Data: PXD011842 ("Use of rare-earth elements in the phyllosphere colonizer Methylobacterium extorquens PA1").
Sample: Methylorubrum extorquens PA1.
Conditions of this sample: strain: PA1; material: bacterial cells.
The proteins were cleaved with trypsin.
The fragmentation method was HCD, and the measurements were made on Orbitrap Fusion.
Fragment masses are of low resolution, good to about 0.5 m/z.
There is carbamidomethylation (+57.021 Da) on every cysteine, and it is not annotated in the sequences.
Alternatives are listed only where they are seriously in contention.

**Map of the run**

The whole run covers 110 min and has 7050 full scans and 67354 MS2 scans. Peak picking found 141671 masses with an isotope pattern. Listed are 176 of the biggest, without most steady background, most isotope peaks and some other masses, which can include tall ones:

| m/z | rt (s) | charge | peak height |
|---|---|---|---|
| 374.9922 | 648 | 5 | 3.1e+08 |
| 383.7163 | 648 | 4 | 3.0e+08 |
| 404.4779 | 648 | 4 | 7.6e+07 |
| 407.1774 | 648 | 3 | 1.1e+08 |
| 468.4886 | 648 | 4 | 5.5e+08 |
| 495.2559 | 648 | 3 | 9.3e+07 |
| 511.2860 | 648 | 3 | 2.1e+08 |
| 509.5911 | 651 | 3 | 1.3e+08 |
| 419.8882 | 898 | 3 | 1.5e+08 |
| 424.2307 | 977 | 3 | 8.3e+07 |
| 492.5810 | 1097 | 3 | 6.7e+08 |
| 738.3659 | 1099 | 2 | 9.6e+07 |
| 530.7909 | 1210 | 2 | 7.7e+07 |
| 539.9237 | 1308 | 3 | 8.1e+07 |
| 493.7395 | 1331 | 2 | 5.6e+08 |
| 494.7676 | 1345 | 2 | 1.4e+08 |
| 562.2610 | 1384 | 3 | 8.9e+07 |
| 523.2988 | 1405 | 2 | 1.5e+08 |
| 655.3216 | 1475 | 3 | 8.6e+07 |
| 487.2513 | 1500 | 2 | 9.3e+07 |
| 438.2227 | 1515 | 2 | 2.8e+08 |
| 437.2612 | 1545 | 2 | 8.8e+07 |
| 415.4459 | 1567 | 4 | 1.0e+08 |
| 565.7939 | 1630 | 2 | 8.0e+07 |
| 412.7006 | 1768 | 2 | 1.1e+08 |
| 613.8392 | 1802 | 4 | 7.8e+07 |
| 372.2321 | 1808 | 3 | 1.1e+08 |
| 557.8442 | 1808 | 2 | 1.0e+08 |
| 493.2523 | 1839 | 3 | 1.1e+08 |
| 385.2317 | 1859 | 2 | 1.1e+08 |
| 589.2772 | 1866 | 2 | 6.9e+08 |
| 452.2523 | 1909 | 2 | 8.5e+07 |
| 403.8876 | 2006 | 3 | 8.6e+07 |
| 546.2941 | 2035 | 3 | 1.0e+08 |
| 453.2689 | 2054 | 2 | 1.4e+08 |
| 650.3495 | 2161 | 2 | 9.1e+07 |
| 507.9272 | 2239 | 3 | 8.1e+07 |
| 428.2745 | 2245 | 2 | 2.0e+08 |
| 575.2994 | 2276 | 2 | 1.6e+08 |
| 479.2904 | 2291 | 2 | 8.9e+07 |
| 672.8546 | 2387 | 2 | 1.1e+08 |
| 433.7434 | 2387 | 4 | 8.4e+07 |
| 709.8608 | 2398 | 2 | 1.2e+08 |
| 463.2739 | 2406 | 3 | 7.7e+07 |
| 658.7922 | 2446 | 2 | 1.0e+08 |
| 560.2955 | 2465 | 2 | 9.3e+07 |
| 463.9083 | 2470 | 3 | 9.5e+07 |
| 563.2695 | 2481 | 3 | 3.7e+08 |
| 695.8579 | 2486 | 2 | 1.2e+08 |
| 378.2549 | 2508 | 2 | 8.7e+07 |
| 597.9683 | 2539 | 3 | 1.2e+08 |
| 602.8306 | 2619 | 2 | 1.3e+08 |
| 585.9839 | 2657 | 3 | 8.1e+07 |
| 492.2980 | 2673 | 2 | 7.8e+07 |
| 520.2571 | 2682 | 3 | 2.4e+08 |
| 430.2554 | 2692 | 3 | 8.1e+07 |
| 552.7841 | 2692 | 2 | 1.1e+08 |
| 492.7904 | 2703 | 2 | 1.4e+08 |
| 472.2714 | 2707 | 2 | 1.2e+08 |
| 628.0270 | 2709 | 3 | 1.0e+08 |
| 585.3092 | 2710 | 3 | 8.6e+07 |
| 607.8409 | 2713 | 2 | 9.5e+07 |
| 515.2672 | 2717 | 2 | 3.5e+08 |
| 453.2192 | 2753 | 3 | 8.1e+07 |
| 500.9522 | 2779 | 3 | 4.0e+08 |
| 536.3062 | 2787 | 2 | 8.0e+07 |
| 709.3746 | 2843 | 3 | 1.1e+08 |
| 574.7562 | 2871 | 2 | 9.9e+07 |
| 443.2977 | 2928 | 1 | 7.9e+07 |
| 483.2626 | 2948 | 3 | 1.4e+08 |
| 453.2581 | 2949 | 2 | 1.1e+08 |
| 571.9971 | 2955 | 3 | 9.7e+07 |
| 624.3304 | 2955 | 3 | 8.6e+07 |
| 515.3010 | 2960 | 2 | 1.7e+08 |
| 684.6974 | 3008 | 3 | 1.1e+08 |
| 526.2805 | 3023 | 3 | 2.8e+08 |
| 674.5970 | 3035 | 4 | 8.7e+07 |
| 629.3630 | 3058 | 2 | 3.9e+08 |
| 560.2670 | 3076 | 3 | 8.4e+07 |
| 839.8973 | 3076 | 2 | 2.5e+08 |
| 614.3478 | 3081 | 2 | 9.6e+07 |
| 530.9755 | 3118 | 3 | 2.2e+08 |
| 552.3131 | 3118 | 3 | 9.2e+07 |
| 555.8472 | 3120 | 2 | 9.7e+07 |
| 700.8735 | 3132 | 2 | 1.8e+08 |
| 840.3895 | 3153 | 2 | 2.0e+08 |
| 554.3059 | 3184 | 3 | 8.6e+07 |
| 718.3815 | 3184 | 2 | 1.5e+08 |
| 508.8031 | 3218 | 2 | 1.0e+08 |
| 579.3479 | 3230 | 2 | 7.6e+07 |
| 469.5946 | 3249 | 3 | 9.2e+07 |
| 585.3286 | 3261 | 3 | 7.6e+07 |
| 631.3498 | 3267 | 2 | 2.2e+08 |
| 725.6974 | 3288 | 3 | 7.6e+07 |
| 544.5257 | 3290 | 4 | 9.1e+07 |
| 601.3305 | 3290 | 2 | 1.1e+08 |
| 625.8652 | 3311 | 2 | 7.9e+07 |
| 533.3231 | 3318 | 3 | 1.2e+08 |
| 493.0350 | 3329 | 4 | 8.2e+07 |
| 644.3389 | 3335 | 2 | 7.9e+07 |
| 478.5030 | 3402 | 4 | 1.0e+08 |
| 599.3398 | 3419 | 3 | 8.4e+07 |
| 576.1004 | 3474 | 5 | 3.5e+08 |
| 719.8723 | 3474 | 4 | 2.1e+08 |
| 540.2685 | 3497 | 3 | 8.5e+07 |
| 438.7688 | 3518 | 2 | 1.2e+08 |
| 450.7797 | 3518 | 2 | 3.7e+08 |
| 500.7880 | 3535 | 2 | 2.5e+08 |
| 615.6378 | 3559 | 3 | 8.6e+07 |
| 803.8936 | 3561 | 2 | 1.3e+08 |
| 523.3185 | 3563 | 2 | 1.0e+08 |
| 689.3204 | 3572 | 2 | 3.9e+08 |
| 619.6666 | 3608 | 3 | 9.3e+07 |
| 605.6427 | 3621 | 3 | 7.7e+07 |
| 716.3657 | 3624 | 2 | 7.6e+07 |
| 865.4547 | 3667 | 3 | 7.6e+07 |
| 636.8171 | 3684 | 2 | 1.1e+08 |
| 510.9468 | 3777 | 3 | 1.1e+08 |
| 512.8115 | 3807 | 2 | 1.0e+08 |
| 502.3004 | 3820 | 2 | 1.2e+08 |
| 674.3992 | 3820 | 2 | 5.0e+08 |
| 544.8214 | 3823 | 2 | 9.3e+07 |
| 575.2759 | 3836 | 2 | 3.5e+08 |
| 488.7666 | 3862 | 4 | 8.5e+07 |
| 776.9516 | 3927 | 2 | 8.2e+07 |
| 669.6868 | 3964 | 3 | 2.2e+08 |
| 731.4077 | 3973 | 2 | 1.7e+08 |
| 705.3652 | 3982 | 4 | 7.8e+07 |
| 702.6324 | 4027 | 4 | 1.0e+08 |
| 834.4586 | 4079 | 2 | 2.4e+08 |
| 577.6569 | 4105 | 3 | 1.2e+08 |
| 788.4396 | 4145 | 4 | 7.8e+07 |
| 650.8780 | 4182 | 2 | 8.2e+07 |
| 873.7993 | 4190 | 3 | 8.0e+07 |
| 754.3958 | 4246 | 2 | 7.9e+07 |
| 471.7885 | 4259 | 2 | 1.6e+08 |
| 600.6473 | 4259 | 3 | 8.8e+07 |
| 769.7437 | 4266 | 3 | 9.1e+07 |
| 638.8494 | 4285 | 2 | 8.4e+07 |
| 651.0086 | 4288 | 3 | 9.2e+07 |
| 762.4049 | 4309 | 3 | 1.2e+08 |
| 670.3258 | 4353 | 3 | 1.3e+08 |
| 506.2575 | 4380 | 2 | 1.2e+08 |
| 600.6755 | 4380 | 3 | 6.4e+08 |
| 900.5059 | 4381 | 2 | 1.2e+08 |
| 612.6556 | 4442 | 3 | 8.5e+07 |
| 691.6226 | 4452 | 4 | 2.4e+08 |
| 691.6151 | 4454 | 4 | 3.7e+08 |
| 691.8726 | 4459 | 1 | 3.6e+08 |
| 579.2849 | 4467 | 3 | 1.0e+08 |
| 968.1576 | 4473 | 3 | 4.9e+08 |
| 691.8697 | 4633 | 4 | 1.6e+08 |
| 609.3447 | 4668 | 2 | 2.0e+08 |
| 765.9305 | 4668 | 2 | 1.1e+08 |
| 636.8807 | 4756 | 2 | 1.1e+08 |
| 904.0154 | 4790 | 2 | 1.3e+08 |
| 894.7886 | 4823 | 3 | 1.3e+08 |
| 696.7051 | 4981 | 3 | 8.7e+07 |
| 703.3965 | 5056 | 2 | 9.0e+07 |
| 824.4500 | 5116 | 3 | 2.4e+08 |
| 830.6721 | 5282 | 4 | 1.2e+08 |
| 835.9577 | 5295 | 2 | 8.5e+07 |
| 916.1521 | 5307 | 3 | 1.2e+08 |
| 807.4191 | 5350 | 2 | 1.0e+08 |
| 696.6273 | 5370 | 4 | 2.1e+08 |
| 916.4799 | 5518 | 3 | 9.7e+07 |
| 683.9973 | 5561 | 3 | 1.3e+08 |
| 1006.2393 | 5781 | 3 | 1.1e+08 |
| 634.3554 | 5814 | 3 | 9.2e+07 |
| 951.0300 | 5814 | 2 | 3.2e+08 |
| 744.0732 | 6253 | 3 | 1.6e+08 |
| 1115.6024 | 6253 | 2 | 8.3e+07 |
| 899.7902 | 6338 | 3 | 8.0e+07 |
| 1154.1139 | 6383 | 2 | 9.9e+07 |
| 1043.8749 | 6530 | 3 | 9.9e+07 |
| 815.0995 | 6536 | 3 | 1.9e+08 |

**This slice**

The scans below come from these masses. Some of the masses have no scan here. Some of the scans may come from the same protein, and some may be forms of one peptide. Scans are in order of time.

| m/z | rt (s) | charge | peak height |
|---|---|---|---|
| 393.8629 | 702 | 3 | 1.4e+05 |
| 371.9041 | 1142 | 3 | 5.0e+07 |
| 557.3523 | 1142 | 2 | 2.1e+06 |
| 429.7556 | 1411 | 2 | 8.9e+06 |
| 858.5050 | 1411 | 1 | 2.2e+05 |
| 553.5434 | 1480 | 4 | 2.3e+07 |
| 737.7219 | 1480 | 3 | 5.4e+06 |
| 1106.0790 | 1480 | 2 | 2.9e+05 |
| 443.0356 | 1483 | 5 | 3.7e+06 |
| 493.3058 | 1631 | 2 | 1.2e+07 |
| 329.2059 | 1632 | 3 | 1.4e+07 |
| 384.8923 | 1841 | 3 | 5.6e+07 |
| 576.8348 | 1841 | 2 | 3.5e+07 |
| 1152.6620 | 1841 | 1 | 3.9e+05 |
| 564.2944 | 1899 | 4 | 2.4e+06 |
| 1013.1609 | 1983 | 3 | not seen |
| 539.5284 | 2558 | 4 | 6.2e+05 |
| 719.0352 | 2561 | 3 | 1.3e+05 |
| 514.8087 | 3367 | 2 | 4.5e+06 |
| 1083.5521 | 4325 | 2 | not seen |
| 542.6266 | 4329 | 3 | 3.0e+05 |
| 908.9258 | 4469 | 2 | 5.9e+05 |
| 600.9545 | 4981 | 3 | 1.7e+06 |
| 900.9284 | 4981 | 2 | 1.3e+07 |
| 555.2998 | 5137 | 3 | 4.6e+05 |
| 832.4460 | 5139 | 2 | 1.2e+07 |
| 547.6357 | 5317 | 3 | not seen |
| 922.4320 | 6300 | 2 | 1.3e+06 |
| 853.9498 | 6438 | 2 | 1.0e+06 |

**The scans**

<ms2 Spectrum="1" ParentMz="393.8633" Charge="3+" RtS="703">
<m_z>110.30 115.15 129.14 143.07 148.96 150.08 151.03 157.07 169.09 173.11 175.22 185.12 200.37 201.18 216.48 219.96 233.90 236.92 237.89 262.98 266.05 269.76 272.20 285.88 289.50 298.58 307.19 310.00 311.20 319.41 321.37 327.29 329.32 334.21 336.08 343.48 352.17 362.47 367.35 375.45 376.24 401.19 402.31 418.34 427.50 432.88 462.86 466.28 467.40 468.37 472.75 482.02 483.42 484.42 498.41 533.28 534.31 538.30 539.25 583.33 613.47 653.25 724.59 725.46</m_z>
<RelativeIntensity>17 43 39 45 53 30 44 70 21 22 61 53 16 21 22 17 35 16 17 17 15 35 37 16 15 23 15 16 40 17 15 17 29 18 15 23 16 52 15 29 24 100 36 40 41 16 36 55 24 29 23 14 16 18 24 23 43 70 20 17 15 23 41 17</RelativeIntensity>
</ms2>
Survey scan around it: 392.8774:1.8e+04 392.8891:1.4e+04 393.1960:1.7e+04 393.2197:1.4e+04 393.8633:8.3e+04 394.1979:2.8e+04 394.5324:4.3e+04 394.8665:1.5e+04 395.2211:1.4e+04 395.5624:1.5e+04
Marked peaks:
m/z 157.07: a2 or y1-H2O
m/z 175.22: y1
m/z 185.12: b2
m/z 269.76: y4 2+
m/z 327.29: y5 2+ or b4
m/z 401.19: y3
m/z 402.31: y3 isotope
m/z 427.50: y7 2+
m/z 462.86: y8 2+
m/z 498.41: y9 2+
m/z 538.30: y4
m/z 539.25: y4 isotope
m/z 653.25: y5
What it could be:
1) LAAAEADHPER (prob. 99%)

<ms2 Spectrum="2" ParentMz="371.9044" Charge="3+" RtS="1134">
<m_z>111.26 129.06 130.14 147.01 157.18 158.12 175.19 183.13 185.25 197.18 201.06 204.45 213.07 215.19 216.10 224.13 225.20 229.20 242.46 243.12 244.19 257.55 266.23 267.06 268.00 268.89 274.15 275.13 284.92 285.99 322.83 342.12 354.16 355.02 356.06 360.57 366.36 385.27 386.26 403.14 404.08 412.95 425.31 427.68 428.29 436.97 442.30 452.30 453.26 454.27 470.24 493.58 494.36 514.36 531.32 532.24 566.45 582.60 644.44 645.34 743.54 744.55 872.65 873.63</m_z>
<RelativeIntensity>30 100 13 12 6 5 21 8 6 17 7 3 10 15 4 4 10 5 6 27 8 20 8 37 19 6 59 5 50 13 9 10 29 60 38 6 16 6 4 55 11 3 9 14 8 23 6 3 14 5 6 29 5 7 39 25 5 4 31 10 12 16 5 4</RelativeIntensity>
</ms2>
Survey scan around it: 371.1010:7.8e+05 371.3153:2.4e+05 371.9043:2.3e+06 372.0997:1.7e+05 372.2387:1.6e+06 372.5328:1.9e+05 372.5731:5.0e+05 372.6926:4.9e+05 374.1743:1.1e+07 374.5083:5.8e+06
Marked peaks:
m/z 157.18: y1-H2O
m/z 175.19: y1
m/z 224.13: b2-H2O
m/z 225.20: b2-NH3
m/z 266.23: y4 2+
m/z 274.15: y2
m/z 322.83: y5 2+
m/z 354.16: b3-NH3
m/z 385.27: y3-H2O
m/z 403.14: y3
m/z 404.08: y3 isotope
m/z 436.97: y7 2+
m/z 452.30: b4-H2O
m/z 453.26: b4-NH3
m/z 454.27: b4-NH3 isotope
m/z 493.58: y8 2+
m/z 531.32: y4
m/z 644.44: y5
m/z 645.34: y5 isotope
m/z 743.54: y6
m/z 872.65: y7
What it could be:
1) KIEVIKEVR (prob. 99%)

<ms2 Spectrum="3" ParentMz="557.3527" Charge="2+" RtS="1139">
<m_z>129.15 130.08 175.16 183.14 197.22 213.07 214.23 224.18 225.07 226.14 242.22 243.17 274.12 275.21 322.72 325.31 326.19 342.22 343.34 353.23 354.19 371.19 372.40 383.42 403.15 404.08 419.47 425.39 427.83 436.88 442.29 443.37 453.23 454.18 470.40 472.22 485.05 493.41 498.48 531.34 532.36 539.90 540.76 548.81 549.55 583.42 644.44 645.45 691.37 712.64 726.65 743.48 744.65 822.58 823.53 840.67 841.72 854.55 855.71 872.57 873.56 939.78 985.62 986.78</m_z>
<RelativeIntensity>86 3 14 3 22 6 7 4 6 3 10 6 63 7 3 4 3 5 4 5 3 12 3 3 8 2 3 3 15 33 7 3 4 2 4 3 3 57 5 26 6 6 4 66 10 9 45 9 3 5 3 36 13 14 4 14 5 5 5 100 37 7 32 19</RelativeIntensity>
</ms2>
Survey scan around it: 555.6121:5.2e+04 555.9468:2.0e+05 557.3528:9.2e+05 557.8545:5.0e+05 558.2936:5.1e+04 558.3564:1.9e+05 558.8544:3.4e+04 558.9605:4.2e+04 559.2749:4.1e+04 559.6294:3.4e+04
Same neutral mass as scan 2, in a different charge state and at about the same time. Shared peaks include that scan's y3, y4, y5, y5 2+, y6, y7, y7 2+ and y8 2+.
Marked peaks:
m/z 175.16: y1
m/z 214.23: a2
m/z 224.18: b2-H2O
m/z 242.22: b2
m/z 274.12: y2
m/z 322.72: y5 2+
m/z 353.23: b3-H2O
m/z 371.19: b3
m/z 403.15: y3
m/z 404.08: y3 isotope
m/z 427.83: y7-H2O 2+
m/z 436.88: y7 2+
m/z 442.29: a4
m/z 453.23: b4-NH3
m/z 470.40: b4
m/z 493.41: y8 2+
m/z 531.34: y4
m/z 532.36: y4 isotope
m/z 548.81: precursor-H2O 2+
m/z 583.42: b5
m/z 644.44: y5
m/z 645.45: y5 isotope
m/z 743.48: y6
m/z 744.65: y6 isotope
m/z 822.58: b7-H2O
m/z 840.67: b7
m/z 841.72: b7 isotope
m/z 854.55: y7-H2O
m/z 872.57: y7
m/z 873.56: y7 isotope
m/z 985.62: y8
m/z 986.78: y8 isotope
What it could be:
1) KIEVIKEVR (prob. 99%)

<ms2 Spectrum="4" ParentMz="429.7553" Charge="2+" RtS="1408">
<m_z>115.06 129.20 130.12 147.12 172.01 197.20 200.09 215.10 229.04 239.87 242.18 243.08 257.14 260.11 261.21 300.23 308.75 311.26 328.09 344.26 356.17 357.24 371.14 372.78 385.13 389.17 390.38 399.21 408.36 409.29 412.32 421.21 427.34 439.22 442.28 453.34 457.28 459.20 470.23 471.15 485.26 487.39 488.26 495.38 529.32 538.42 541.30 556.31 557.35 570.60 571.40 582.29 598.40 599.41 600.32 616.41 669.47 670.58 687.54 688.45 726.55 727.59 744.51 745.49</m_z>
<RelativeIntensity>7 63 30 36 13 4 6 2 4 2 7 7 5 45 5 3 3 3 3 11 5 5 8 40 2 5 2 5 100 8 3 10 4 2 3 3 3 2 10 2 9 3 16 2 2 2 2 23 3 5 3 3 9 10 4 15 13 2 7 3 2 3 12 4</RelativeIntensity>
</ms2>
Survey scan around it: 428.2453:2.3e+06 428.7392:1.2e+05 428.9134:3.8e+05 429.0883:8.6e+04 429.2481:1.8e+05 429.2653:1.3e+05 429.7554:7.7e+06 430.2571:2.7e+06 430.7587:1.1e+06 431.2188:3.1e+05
Marked peaks:
m/z 115.06: b1
m/z 129.20: y1-H2O
m/z 147.12: y1
m/z 172.01: b2
m/z 215.10: a3
m/z 242.18: y2-H2O
m/z 243.08: b3
m/z 260.11: y2
m/z 344.26: y6 2+
m/z 372.78: y7 2+
m/z 389.17: y3
m/z 442.28: a5
m/z 470.23: b5
m/z 471.15: b5 isotope
m/z 488.26: y4
m/z 582.29: b6-NH3
m/z 598.40: y5-H2O
m/z 599.41: y5-NH3 or b6
m/z 616.41: y5
m/z 669.47: y6-H2O
m/z 670.58: y6-H2O isotope
m/z 744.51: y7
m/z 745.49: y7 isotope
What it could be:
1) [Carbamyl]-AGAKVELK (prob. 90%)

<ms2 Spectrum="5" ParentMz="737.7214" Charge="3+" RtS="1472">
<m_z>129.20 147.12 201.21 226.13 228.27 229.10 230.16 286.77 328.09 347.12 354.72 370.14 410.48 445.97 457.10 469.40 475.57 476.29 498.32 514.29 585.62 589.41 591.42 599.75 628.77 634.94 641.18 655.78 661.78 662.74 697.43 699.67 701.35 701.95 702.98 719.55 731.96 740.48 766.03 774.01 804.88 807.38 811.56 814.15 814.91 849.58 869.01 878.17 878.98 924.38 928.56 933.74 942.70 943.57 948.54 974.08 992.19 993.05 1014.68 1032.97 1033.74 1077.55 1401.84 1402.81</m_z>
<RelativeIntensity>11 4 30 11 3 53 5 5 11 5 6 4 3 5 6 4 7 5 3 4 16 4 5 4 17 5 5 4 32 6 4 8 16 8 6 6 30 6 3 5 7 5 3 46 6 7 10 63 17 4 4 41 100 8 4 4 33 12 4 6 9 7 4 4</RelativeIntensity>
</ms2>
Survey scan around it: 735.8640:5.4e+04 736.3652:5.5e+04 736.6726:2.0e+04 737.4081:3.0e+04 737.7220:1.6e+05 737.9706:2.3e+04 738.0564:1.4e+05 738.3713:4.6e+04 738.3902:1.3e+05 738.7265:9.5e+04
Marked peaks:
m/z 129.20: y1-H2O
m/z 147.12: y1
m/z 201.21: a2
m/z 229.10: b2
m/z 328.09: b3
m/z 347.12: y3
m/z 457.10: b4
m/z 476.29: y4
m/z 514.29: b5
m/z 585.62: y17 3+ or b6
m/z 591.42: y5
m/z 628.77: y18 3+
m/z 661.78: y19 3+
m/z 701.35: y13 2+ or y6-H2O
m/z 719.55: y6
m/z 731.96: precursor-H2O 3+
m/z 814.15: y15 2+
m/z 849.58: y16 2+
m/z 878.17: y17 2+
m/z 942.70: y18 2+
m/z 948.54: y9
m/z 992.19: y19 2+
m/z 1032.97: b20 2+
m/z 1077.55: y10
m/z 1401.84: y13
m/z 1402.81: y13 isotope
What it could be:
1) DLVEGAPKPVKEGATKDEAEK (prob. 99%)

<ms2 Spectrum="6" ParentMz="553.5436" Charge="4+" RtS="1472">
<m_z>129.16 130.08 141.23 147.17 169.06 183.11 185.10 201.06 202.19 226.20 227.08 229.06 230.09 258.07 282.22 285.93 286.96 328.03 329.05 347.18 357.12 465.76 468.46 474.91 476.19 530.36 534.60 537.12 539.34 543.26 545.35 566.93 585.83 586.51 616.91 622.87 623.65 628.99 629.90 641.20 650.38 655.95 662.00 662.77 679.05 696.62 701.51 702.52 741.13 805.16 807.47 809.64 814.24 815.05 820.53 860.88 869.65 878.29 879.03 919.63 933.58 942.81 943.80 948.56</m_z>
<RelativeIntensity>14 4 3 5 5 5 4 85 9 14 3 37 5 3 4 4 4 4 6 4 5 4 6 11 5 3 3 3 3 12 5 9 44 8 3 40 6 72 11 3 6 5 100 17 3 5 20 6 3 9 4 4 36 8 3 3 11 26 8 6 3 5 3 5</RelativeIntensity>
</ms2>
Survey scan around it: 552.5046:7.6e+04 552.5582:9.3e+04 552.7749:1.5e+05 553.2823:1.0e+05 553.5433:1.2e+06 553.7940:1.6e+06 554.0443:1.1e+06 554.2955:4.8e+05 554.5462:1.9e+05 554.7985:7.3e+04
The same neutral mass as scan 5, at another charge and at about the same time. Shared peaks include that scan's y1, y3, y4, y9, y15 2+, y17 2+, y18 3+ and y19 3+.
Marked peaks:
m/z 129.16: y1-H2O
m/z 147.17: y1
m/z 201.06: a2
m/z 229.06: b2
m/z 347.18: y3
m/z 474.91: y9 2+
m/z 476.19: y4
m/z 539.34: y10 2+
m/z 543.26: y15 3+
m/z 566.93: y16 3+
m/z 585.83: y17 3+
m/z 628.99: y18 3+
m/z 662.00: y19 3+
m/z 696.62: b14 2+
m/z 701.51: y13 2+
m/z 805.16: y15-H2O 2+
m/z 814.24: y15 2+
m/z 820.53: y7
m/z 878.29: y17 2+
m/z 948.56: y9
What it could be:
1) DLVEGAPKPVKEGATKDEAEK (prob. 99%)

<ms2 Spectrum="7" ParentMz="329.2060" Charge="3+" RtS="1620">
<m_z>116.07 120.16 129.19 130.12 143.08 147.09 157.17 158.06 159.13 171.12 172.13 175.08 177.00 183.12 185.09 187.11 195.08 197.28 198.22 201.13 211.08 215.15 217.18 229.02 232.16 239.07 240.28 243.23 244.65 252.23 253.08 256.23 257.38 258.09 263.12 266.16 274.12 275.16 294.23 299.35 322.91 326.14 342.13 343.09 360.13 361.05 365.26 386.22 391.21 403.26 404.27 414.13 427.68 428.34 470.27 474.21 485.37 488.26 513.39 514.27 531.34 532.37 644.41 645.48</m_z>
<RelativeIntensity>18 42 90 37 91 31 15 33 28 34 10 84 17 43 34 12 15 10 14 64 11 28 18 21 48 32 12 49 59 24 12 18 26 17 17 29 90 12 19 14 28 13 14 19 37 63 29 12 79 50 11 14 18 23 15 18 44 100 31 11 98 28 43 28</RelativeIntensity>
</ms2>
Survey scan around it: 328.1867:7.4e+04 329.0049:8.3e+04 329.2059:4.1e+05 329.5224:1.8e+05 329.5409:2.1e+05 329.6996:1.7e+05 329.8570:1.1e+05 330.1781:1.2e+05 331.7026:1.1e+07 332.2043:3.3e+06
Against scan 3, the neutral mass is about 128.09 Da lighter. Recurring here: that scan's y1, y2, y3, y4, y5 and y5 2+. Shifted by that mass: that scan's b3 to 243.23 (b2 here), b4 to 342.13 (b3 here).
Marked peaks:
m/z 175.08: y1
m/z 215.15: a2
m/z 243.23: b2
m/z 256.23: y2-H2O
m/z 266.16: y4 2+
m/z 274.12: y2
m/z 322.91: y5 2+
m/z 342.13: b3
m/z 386.22: y3-NH3
m/z 403.26: y3
m/z 404.27: y3 isotope
m/z 531.34: y4
m/z 532.37: y4 isotope
m/z 644.41: y5
What it could be:
1) IEVIKEVR (prob. 99%)

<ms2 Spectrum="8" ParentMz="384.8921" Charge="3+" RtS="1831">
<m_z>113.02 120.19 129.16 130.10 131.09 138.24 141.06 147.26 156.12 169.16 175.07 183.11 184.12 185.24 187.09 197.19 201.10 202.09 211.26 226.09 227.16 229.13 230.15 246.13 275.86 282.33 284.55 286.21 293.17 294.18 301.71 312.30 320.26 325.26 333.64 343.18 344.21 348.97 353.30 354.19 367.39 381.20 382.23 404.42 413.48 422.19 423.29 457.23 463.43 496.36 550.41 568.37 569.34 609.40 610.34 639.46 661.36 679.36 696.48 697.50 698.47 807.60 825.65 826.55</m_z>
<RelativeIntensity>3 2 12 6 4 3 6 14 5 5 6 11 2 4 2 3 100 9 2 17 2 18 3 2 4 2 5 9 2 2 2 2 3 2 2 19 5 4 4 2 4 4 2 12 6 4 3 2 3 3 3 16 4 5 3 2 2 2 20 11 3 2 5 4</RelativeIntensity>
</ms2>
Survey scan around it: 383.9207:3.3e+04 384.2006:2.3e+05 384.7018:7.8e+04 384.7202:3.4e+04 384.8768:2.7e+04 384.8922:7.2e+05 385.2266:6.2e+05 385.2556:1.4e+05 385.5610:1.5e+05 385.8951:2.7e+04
Compared with scan 5, the neutral mass is about 1058.49 Da lighter. Recurring here: scan 5's y1. Shifted by that mass, divided by the ion's charge: that scan's y13 to 343.18 (y3 here), y16 2+ to 320.26 (y6 2+ here), y17 2+ to 348.97 (y7 2+ here), y18 2+ to 413.48 (y8 2+ here).
Marked peaks:
m/z 129.16: y1-H2O
m/z 147.26: y1
m/z 201.10: a2
m/z 293.17: b6 2+
m/z 320.26: y6 2+
m/z 343.18: y3
m/z 348.97: y7 2+
m/z 404.42: y8-H2O 2+
m/z 413.48: y8 2+
m/z 568.37: y5
m/z 569.34: y5 isotope
m/z 639.46: y6
m/z 696.48: y7
m/z 697.50: y7 isotope
m/z 825.65: y8
What it could be:
1) DLVEGAPKPVK (prob. 99%)

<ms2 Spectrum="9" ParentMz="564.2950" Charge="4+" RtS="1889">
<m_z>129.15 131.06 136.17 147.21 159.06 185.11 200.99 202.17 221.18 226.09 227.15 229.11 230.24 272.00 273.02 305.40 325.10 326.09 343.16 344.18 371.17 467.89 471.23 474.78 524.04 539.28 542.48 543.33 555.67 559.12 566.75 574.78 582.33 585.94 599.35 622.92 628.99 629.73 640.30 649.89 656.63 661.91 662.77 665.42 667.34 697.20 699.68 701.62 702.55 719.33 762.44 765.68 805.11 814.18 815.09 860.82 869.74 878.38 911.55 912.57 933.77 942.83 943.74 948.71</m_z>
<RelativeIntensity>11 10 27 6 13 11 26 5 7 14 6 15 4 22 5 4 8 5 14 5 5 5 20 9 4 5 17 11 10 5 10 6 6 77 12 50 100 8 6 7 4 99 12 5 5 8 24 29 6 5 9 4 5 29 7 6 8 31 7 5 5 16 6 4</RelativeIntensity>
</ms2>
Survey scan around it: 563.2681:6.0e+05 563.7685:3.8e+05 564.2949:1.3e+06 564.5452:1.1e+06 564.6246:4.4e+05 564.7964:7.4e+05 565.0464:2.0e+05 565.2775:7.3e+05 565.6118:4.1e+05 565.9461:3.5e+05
Against scan 6, this peptide measures about 43.01 Da heavier. The peaks in common include scan 6's y9 2+, y13 2+, y15 2+, y16 3+, y17 2+, y17 3+, y18 3+ and y19 3+. Moved by the same mass: that scan's b2 to 272.00.
Marked peaks:
m/z 129.15: y1-H2O
m/z 131.06: a1
m/z 147.21: y1
m/z 159.06: b1
m/z 272.00: b2
m/z 343.16: a3
m/z 371.17: b3
m/z 474.78: y9 2+
m/z 555.67: b16 3+
m/z 566.75: y16 3+
m/z 585.94: y17 3+
m/z 622.92: y18-H2O 3+
m/z 628.99: y18 3+
m/z 661.91: y19 3+
m/z 699.68: y20 3+
m/z 701.62: y13 2+
m/z 719.33: y6
m/z 765.68: y14 2+
m/z 814.18: y15 2+
m/z 878.38: y17 2+
m/z 942.83: y18 2+
What it could be:
1) [Carbamyl]-DLVEGAPKPVKEGATKDEAEK (prob. 80%)
2) none of these (prob. 20%)

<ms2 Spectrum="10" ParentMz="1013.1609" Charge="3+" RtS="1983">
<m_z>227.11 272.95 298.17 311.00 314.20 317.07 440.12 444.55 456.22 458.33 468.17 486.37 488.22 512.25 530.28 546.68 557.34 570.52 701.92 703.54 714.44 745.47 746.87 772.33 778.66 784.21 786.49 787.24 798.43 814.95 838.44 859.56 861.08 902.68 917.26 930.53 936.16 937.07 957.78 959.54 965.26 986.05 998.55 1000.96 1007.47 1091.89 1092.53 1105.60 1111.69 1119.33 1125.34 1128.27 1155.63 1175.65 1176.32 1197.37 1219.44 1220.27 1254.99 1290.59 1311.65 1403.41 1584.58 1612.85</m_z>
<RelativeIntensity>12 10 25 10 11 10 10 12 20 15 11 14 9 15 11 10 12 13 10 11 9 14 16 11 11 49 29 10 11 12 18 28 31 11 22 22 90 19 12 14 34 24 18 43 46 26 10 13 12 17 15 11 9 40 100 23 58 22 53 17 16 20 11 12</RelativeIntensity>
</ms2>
Marked peaks: none
What it could be: no peptide assigned

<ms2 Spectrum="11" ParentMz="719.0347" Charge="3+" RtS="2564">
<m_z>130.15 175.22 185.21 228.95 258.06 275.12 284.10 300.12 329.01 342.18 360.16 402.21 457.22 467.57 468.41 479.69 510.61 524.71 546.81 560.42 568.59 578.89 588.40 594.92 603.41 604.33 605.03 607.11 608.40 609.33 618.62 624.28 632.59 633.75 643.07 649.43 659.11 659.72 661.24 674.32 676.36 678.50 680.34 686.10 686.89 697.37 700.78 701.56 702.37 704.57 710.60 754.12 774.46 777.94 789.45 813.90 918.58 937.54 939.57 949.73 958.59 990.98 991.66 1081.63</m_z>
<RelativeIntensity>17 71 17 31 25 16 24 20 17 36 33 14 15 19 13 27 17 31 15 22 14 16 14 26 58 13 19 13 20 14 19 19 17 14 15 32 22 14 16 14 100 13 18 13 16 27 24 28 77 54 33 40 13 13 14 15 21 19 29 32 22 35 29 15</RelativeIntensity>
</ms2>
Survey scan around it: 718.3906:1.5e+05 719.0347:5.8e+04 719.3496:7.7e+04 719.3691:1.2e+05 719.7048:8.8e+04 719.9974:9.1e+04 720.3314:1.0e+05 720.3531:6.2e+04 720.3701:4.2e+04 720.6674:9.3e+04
Marked peaks:
m/z 175.22: y1
m/z 258.06: b2
m/z 524.71: b8 2+
m/z 649.43: b5
m/z 661.24: b17 3+
m/z 754.12: y13 2+
m/z 777.94: b13 2+
m/z 939.57: y8
m/z 949.73: y16 2+
m/z 990.98: b17 2+
What it could be:
1) TRFDEERNPAPIQPLTDR (prob. 90%)

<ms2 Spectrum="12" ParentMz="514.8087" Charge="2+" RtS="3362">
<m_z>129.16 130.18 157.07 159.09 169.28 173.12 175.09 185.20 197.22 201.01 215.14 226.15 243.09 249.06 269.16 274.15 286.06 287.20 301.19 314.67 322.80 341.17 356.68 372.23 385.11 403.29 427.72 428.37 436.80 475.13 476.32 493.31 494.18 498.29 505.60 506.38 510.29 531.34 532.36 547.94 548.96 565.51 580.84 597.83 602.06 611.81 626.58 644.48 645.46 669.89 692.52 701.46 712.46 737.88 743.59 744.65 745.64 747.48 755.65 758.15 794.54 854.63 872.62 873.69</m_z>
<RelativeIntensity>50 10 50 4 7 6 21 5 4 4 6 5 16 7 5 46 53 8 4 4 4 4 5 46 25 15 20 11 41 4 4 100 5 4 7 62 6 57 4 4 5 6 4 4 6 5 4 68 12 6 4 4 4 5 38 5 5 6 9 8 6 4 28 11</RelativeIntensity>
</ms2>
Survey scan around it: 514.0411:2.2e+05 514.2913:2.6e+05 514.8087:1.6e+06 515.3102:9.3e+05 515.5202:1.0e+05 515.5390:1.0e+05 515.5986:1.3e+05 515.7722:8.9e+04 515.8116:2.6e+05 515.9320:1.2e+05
Against scan 7, this peptide measures about 43.01 Da heavier. Recurring here: that scan's y1, y2, y3, y4 and y5. Moved by the same mass: that scan's b2 to 286.06, b3 to 385.11.
Marked peaks:
m/z 129.16: a1
m/z 157.07: b1
m/z 175.09: y1
m/z 274.15: y2
m/z 286.06: b2
m/z 372.23: y6 2+
m/z 385.11: b3
m/z 403.29: y3
m/z 427.72: b7 2+ or y7-H2O 2+
m/z 436.80: y7 2+
m/z 498.29: b4
m/z 531.34: y4
m/z 532.36: y4 isotope
m/z 644.48: y5
m/z 645.46: y5 isotope
m/z 743.59: y6
m/z 744.65: y6 isotope
m/z 755.65: b6
m/z 872.62: y7
m/z 873.69: y7 isotope
What it could be:
1) [Carbamyl]-IEVIKEVR (prob. 80%)
2) none of these (prob. 20%)

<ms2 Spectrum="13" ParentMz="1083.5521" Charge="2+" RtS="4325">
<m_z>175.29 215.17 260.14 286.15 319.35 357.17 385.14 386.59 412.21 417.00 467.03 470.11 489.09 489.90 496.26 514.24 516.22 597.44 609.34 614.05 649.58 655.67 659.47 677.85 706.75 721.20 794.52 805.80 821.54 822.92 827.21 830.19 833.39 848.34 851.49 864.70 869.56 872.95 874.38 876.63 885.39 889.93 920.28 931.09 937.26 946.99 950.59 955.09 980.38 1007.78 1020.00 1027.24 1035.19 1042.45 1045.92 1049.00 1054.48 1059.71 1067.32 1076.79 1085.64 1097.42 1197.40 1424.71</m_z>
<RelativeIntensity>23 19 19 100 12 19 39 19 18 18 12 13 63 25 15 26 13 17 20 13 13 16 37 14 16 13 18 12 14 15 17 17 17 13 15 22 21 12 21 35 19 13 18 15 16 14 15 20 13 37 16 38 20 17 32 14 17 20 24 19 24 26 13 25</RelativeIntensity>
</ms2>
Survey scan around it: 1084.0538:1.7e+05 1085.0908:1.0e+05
Marked peaks:
m/z 175.29: y1
m/z 215.17: b2
m/z 286.15: b3
m/z 357.17: y3-H2O or a4
m/z 385.14: b4
m/z 489.09: y4
m/z 489.90: y4 isotope
m/z 516.22: b5
m/z 659.47: y6
m/z 869.56: b9-H2O
m/z 920.28: y8
m/z 1007.78: y9
What it could be:
1) TLAVMQVSGGSQSFNAVNSLR (prob. 99%)

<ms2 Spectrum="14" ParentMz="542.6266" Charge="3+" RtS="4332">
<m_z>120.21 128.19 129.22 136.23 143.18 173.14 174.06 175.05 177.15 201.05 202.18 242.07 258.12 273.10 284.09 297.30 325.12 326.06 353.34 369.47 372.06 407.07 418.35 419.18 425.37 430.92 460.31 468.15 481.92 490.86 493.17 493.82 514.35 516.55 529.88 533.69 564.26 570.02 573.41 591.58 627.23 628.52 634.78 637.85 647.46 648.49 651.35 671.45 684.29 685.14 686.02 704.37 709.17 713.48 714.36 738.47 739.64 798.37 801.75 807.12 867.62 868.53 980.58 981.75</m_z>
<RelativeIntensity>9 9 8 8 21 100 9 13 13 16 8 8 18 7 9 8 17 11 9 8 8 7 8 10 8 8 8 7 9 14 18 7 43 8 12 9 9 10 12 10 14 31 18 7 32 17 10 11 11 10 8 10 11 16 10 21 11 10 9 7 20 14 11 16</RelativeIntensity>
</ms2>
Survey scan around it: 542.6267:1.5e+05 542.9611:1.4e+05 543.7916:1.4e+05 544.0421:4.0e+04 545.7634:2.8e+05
Marked peaks:
m/z 120.21: imm F
m/z 173.14: a2
m/z 175.05: y1
m/z 201.05: b2
m/z 258.12: b3
m/z 490.86: y8 2+
m/z 514.35: y4
m/z 564.26: y9 2+
m/z 628.52: y11 2+
m/z 651.35: y5
m/z 713.48: y13 2+
m/z 738.47: y6
m/z 739.64: y6 isotope
m/z 867.62: y7
m/z 980.58: y8
What it could be:
1) SIGLAGFLESHPLER (prob. 99%)

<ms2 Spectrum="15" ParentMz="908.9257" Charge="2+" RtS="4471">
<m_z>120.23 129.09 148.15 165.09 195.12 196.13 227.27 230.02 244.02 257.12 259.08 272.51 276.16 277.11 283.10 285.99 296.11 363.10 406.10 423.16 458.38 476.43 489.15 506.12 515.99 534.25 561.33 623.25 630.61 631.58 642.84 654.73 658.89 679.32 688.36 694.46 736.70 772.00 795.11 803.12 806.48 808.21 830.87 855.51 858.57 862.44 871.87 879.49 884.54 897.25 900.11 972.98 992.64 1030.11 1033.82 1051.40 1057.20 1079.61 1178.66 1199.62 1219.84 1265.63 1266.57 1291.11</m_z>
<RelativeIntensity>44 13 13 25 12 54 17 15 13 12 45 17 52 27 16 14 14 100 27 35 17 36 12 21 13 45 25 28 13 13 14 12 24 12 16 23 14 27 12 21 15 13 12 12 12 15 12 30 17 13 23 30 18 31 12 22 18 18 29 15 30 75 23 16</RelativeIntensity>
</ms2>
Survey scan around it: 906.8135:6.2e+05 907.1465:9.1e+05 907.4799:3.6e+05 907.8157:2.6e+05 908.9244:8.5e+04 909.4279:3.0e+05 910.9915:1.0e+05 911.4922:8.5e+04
Marked peaks:
m/z 120.23: imm F
m/z 129.09: y1-H2O
m/z 259.08: b2-H2O
m/z 276.16: y2
m/z 277.11: b2
m/z 363.10: y3
m/z 406.10: b3-H2O
m/z 476.43: y4
m/z 534.25: b4-H2O
m/z 561.33: y9 2+
m/z 623.25: y5
m/z 679.32: b6-NH3
m/z 808.21: b7-NH3
m/z 862.44: y7-NH3
m/z 879.49: y7
m/z 900.11: precursor-H2O 2+
m/z 992.64: y8
m/z 1178.66: y10
m/z 1265.63: y11
m/z 1266.57: y11 isotope
What it could be:
1) EM[Oxidation]FQSGELQQFLSEK (prob. 99%)

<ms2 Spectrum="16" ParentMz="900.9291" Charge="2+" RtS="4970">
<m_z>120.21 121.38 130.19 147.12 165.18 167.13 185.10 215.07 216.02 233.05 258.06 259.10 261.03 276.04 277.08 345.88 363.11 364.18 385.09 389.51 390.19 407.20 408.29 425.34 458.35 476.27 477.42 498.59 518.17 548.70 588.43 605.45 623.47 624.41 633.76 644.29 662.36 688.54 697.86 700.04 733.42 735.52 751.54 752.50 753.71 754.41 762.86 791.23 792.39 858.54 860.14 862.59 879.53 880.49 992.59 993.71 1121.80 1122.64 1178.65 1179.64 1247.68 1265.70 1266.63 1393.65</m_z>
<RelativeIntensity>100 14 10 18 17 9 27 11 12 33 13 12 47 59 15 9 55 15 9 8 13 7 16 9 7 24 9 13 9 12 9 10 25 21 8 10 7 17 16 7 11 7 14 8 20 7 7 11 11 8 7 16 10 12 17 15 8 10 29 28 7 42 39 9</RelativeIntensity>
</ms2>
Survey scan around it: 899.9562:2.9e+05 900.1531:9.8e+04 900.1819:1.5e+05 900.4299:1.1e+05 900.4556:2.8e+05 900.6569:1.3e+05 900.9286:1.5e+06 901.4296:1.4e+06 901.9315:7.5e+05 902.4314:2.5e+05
Compared with scan 15, this peptide measures about 15.99 Da lighter. The peaks in common include scan 15's y2, y3, y4, y5, y7, y8 and y11. Shifted by that mass: scan 15's b2 to 261.03.
Marked peaks:
m/z 120.21: imm F
m/z 130.19: y1-NH3
m/z 147.12: y1
m/z 233.05: a2
m/z 261.03: b2
m/z 276.04: y2
m/z 363.11: y3
m/z 364.18: y3 isotope
m/z 390.19: b3-H2O
m/z 408.29: b3
m/z 458.35: y4-H2O
m/z 476.27: y4
m/z 477.42: y4 isotope
m/z 518.17: b4-H2O
m/z 605.45: y5-H2O or b5-H2O
m/z 623.47: y5
m/z 662.36: b6-H2O
m/z 733.42: y6-H2O
m/z 751.54: y6
m/z 752.50: y6 isotope
m/z 791.23: b7-H2O
m/z 879.53: y7
m/z 992.59: y8
m/z 1121.80: y9
m/z 1178.65: y10 or b10
m/z 1247.68: y11-H2O
m/z 1265.70: y11
m/z 1266.63: y11 isotope
m/z 1393.65: y12
What it could be:
1) EMFQSGELQQFLSEK (prob. 99%)

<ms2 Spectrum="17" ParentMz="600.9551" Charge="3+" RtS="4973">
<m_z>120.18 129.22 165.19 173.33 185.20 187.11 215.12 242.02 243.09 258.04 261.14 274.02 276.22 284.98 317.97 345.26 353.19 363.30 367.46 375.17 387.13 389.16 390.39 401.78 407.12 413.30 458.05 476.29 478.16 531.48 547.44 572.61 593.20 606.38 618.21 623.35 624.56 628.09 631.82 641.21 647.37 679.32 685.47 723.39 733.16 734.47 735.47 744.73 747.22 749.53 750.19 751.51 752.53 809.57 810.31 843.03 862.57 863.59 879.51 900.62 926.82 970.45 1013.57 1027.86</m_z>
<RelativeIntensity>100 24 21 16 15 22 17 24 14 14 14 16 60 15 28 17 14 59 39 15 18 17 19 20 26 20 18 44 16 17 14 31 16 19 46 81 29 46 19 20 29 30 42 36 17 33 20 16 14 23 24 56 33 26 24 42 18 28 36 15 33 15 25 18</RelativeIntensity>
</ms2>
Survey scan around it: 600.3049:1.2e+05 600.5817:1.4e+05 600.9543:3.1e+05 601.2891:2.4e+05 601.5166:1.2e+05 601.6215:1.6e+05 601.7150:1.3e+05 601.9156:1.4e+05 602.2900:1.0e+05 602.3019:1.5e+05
Same neutral mass as scan 16, in a different charge state and at about the same time. Shared peaks include that scan's b2, y2, y3, y4, y6 and y7.
Marked peaks:
m/z 120.18: imm F
m/z 129.22: y1-H2O
m/z 261.14: b2
m/z 276.22: y2
m/z 345.26: y3-H2O
m/z 363.30: y3
m/z 476.29: y4
m/z 606.38: y5-NH3 or b5-NH3
m/z 623.35: b5 or y5
m/z 734.47: y6-NH3
m/z 735.47: y6-NH3 isotope
m/z 751.51: y6
m/z 752.53: y6 isotope
m/z 879.51: y7
What it could be:
1) EMFQSGELQQFLSEK (prob. 99%)

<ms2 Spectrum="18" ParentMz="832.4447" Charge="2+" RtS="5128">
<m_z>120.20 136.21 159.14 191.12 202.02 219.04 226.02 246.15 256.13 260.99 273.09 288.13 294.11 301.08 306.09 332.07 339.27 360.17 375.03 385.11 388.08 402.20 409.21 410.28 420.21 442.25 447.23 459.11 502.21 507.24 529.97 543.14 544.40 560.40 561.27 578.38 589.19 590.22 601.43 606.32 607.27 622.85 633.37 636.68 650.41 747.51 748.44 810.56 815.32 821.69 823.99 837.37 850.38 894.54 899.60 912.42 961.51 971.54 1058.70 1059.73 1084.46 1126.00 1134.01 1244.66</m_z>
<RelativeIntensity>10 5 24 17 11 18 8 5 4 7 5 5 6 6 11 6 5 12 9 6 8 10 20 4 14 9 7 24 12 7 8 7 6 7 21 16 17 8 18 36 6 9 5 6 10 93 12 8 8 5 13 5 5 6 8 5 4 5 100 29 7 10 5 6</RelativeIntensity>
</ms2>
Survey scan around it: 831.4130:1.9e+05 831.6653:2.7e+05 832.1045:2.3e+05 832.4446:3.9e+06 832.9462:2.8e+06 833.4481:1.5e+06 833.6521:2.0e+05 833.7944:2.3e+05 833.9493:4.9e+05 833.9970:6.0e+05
Marked peaks:
m/z 120.20: imm F
m/z 136.21: imm Y
m/z 159.14: imm W
m/z 191.12: a2
m/z 219.04: b2
m/z 246.15: y2
m/z 288.13: b3-H2O
m/z 306.09: b3
m/z 402.20: b4-H2O
m/z 409.21: y3
m/z 410.28: y3 isotope
m/z 420.21: b4
m/z 529.97: y9 2+
m/z 578.38: a5
m/z 589.19: b5-NH3
m/z 590.22: b5-NH3 isotope
m/z 606.32: b5
m/z 607.27: b5 isotope
m/z 622.85: y10 2+
m/z 633.37: y5-NH3
m/z 650.41: y5
m/z 747.51: y6
m/z 748.44: y6 isotope
m/z 961.51: y8
m/z 1058.70: y9
m/z 1059.73: y9 isotope
m/z 1244.66: y10
What it could be:
1) AFSNWPTIPQIYVK (prob. 99%)

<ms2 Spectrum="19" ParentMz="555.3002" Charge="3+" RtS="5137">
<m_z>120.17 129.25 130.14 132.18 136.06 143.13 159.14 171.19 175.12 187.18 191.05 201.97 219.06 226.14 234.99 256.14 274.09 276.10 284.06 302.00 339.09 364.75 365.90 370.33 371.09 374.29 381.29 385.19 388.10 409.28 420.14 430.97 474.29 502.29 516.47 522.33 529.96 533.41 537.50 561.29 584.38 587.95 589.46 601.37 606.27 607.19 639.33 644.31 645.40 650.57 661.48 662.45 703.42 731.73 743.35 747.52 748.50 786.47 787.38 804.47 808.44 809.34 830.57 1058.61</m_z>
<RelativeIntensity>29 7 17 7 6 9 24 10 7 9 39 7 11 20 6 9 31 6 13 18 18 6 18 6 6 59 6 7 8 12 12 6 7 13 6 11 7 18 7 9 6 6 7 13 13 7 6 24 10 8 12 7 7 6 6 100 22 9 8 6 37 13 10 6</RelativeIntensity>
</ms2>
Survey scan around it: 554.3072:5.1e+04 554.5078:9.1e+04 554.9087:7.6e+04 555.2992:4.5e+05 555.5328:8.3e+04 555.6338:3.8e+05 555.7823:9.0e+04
The same neutral mass as scan 18, at another charge and at about the same time. Recurring here: scan 18's b2, b4, b5, y3, y6, y9 and y9 2+.
Marked peaks:
m/z 120.17: imm F
m/z 130.14: y1-NH3
m/z 136.06: imm Y
m/z 159.14: imm W
m/z 191.05: a2
m/z 219.06: b2
m/z 374.29: y6 2+
m/z 409.28: y3
m/z 420.14: b4
m/z 430.97: y7 2+
m/z 522.33: y4
m/z 529.96: y9 2+
m/z 606.27: b5
m/z 703.42: b6
m/z 747.52: y6
m/z 748.50: y6 isotope
m/z 804.47: b7
m/z 1058.61: y9
What it could be:
1) AFSNWPTIPQIYVK (prob. 99%)

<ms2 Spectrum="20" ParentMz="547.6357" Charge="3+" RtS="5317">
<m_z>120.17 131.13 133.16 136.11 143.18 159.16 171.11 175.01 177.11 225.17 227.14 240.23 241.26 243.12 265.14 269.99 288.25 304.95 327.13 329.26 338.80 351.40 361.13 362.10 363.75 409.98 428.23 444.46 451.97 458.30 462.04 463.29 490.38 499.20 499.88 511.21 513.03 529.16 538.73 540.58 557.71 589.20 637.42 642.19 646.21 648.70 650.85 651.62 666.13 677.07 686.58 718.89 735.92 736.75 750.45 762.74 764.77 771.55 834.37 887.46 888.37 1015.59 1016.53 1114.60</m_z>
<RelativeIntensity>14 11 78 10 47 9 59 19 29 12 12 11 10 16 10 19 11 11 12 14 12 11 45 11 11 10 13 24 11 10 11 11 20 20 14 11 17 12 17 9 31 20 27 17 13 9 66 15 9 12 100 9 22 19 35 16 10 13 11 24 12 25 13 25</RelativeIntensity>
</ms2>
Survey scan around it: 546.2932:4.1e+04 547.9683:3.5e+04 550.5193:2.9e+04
Marked peaks:
m/z 120.17: imm F
m/z 143.18: a2
m/z 159.16: imm W
m/z 171.11: b2
m/z 175.01: y1
m/z 304.95: b7-H2O 2+
m/z 361.13: y2
m/z 362.10: y2 isotope
m/z 428.23: b5
m/z 444.46: y6 2+
m/z 490.38: y3
m/z 557.71: y8 2+
m/z 637.42: y4
m/z 650.85: y10 2+
m/z 686.58: y11 2+
m/z 735.92: y12 2+
m/z 750.45: y5
m/z 771.55: y13 2+
m/z 887.46: y6
m/z 888.37: y6 isotope
m/z 1015.59: y7
m/z 1016.53: y7 isotope
m/z 1114.60: y8
What it could be:
1) VAVASVVQHLFEWR (prob. 99%)

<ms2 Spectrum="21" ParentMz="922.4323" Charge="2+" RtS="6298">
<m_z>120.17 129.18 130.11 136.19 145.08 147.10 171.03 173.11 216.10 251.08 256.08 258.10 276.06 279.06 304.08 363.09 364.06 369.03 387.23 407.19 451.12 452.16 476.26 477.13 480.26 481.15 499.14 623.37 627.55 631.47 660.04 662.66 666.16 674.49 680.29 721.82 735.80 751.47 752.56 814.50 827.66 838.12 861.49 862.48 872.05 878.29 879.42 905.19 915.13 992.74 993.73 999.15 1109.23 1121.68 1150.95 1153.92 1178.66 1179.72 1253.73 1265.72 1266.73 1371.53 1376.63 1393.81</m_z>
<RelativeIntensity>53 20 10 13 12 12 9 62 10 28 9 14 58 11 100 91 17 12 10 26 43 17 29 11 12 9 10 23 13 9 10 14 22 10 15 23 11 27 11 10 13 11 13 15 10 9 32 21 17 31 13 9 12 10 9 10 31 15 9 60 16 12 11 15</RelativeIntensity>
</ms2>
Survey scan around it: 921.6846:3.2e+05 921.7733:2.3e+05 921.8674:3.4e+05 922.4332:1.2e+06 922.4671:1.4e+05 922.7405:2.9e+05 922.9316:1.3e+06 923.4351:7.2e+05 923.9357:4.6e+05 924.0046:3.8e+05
Against scan 16, this peptide measures about 43.01 Da heavier. The peaks in common include that scan's y4, y5, y6, y7, y8, y9, y11 and y12. Shifted by that mass: that scan's b2 to 304.08, b3 to 451.12.
Marked peaks:
m/z 120.17: imm F
m/z 129.18: y1-H2O
m/z 145.08: a1
m/z 147.10: y1
m/z 173.11: b1
m/z 258.10: y2-H2O
m/z 276.06: y2 or a2
m/z 304.08: b2
m/z 363.09: y3
m/z 364.06: y3 isotope
m/z 451.12: b3
m/z 452.16: b3 isotope
m/z 476.26: y4
m/z 477.13: y4 isotope
m/z 623.37: y5
m/z 666.16: b5
m/z 751.47: y6
m/z 752.56: y6 isotope
m/z 861.49: y7-H2O
m/z 862.48: y7-NH3
m/z 879.42: y7
m/z 992.74: y8
m/z 993.73: y8 isotope
m/z 1121.68: y9
m/z 1178.66: y10
m/z 1179.72: y10 isotope
m/z 1265.72: y11
m/z 1266.73: y11 isotope
m/z 1376.63: y12-NH3
m/z 1393.81: y12
What it could be:
1) [Carbamyl]-EMFQSGELQQFLSEK (prob. 90%)

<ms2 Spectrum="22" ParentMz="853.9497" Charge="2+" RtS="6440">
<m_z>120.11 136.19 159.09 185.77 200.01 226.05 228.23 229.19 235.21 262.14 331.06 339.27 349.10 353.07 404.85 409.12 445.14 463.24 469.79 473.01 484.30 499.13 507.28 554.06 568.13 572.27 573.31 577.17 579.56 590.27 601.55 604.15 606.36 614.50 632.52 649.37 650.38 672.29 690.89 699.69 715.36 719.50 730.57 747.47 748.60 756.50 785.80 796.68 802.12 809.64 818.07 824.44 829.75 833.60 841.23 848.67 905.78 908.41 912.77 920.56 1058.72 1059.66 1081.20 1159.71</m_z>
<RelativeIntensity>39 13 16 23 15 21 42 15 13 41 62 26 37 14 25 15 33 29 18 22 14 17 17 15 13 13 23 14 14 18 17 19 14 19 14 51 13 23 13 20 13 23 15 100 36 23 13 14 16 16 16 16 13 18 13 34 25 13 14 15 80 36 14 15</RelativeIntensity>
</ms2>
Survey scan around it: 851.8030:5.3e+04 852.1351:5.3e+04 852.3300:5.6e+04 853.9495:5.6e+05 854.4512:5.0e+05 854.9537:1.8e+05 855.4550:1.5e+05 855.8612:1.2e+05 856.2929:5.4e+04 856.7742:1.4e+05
Against scan 19, this peptide measures about 43.01 Da heavier. Shared peaks include that scan's y6 and y9. Shifted by that mass: scan 19's b2 to 262.14, b4 to 463.24, b5 to 649.37.
Marked peaks:
m/z 120.11: imm F
m/z 136.19: imm Y
m/z 159.09: imm W
m/z 228.23: y2-H2O
m/z 262.14: b2
m/z 349.10: b3
m/z 445.14: b4-H2O
m/z 463.24: b4
m/z 649.37: b5
m/z 650.38: y5
m/z 747.47: y6
m/z 748.60: y6 isotope
m/z 1058.72: y9
m/z 1059.66: y9 isotope
What it could be:
1) [Carbamyl]-AFSNWPTIPQIYVK (prob. 90%)

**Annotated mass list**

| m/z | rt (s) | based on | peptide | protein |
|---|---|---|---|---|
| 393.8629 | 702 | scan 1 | LAAAEADHPER | Acyl-CoA/acyl-ACP dehydrogenase (A0AAX3WEM1) |
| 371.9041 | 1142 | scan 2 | KIEVIKEVR | rplL |
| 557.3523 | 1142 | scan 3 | KIEVIKEVR | rplL |
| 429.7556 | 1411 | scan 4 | [Carbamyl]-AGAKVELK | rplL |
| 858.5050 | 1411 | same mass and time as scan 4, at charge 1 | [Carbamyl]-AGAKVELK | rplL |
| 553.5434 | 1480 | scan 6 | DLVEGAPKPVKEGATKDEAEK | rplL |
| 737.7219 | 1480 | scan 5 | DLVEGAPKPVKEGATKDEAEK | rplL |
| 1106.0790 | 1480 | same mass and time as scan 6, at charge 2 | DLVEGAPKPVKEGATKDEAEK | rplL |
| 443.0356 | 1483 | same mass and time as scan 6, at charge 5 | DLVEGAPKPVKEGATKDEAEK | rplL |
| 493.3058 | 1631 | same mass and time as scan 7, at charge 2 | IEVIKEVR | rplL |
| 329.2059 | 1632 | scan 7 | IEVIKEVR | rplL |
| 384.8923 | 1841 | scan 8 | DLVEGAPKPVK | rplL |
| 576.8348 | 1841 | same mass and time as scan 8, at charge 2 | DLVEGAPKPVK | rplL |
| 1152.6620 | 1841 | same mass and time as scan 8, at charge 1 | DLVEGAPKPVK | rplL |
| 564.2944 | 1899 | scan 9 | [Carbamyl]-DLVEGAPKPVKEGATKDEAEK (uncertain) | rplL, if the peptide is right |
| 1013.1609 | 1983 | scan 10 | unlabelled | - |
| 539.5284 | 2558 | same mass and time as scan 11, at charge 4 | TRFDEERNPAPIQPLTDR | Phosphate starvation-inducible protein PhoH (A0A1S1P466) |
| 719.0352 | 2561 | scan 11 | TRFDEERNPAPIQPLTDR | Phosphate starvation-inducible protein PhoH (A0A1S1P466) |
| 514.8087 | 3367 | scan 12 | [Carbamyl]-IEVIKEVR (uncertain) | rplL, if the peptide is right |
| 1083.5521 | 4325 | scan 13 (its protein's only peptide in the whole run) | TLAVMQVSGGSQSFNAVNSLR | arsH (rests on one peptide) |
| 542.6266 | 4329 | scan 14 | SIGLAGFLESHPLER | Acyl-CoA/acyl-ACP dehydrogenase (A0AAX3WEM1) |
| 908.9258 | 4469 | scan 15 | EM[Oxidation]FQSGELQQFLSEK | grxD |
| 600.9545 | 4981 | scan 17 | EMFQSGELQQFLSEK | grxD |
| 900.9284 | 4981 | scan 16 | EMFQSGELQQFLSEK | grxD |
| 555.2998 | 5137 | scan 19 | AFSNWPTIPQIYVK | grxD |
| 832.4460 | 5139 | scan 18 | AFSNWPTIPQIYVK | grxD |
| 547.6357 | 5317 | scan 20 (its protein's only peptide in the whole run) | VAVASVVQHLFEWR | C4-dicarboxylate ABC transporter substrate-binding protein (A0A2N9AS87) (rests on one peptide) |
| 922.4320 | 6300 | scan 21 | [Carbamyl]-EMFQSGELQQFLSEK | grxD |
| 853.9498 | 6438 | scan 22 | [Carbamyl]-AFSNWPTIPQIYVK | grxD |

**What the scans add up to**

- Scans 1 and 14: 2 peptides of Acyl-CoA/acyl-ACP dehydrogenase (KEC54_21720, A0AAX3WEM1, Methylorubrum extorquens). These scans cover residues 292-302 and 328-342 of its 391 residues.
- Scans 2, 3, 4, 5, 6, 7 and 8: 5 peptides of Large ribosomal subunit protein bL12 (rplL, A9W8N7, Methylorubrum extorquens). These scans cover residues 70-78, 90-110 and 118-125 of its 125 residues. Scans 9 and 12 may belong here too.
- Scans 15, 16, 17, 18, 19, 21 and 22: 2 peptides of Glutaredoxin (grxD, A0A1P8QLX2, Methylorubrum extorquens). These scans cover residues 64-77 and 89-103 of its 111 residues.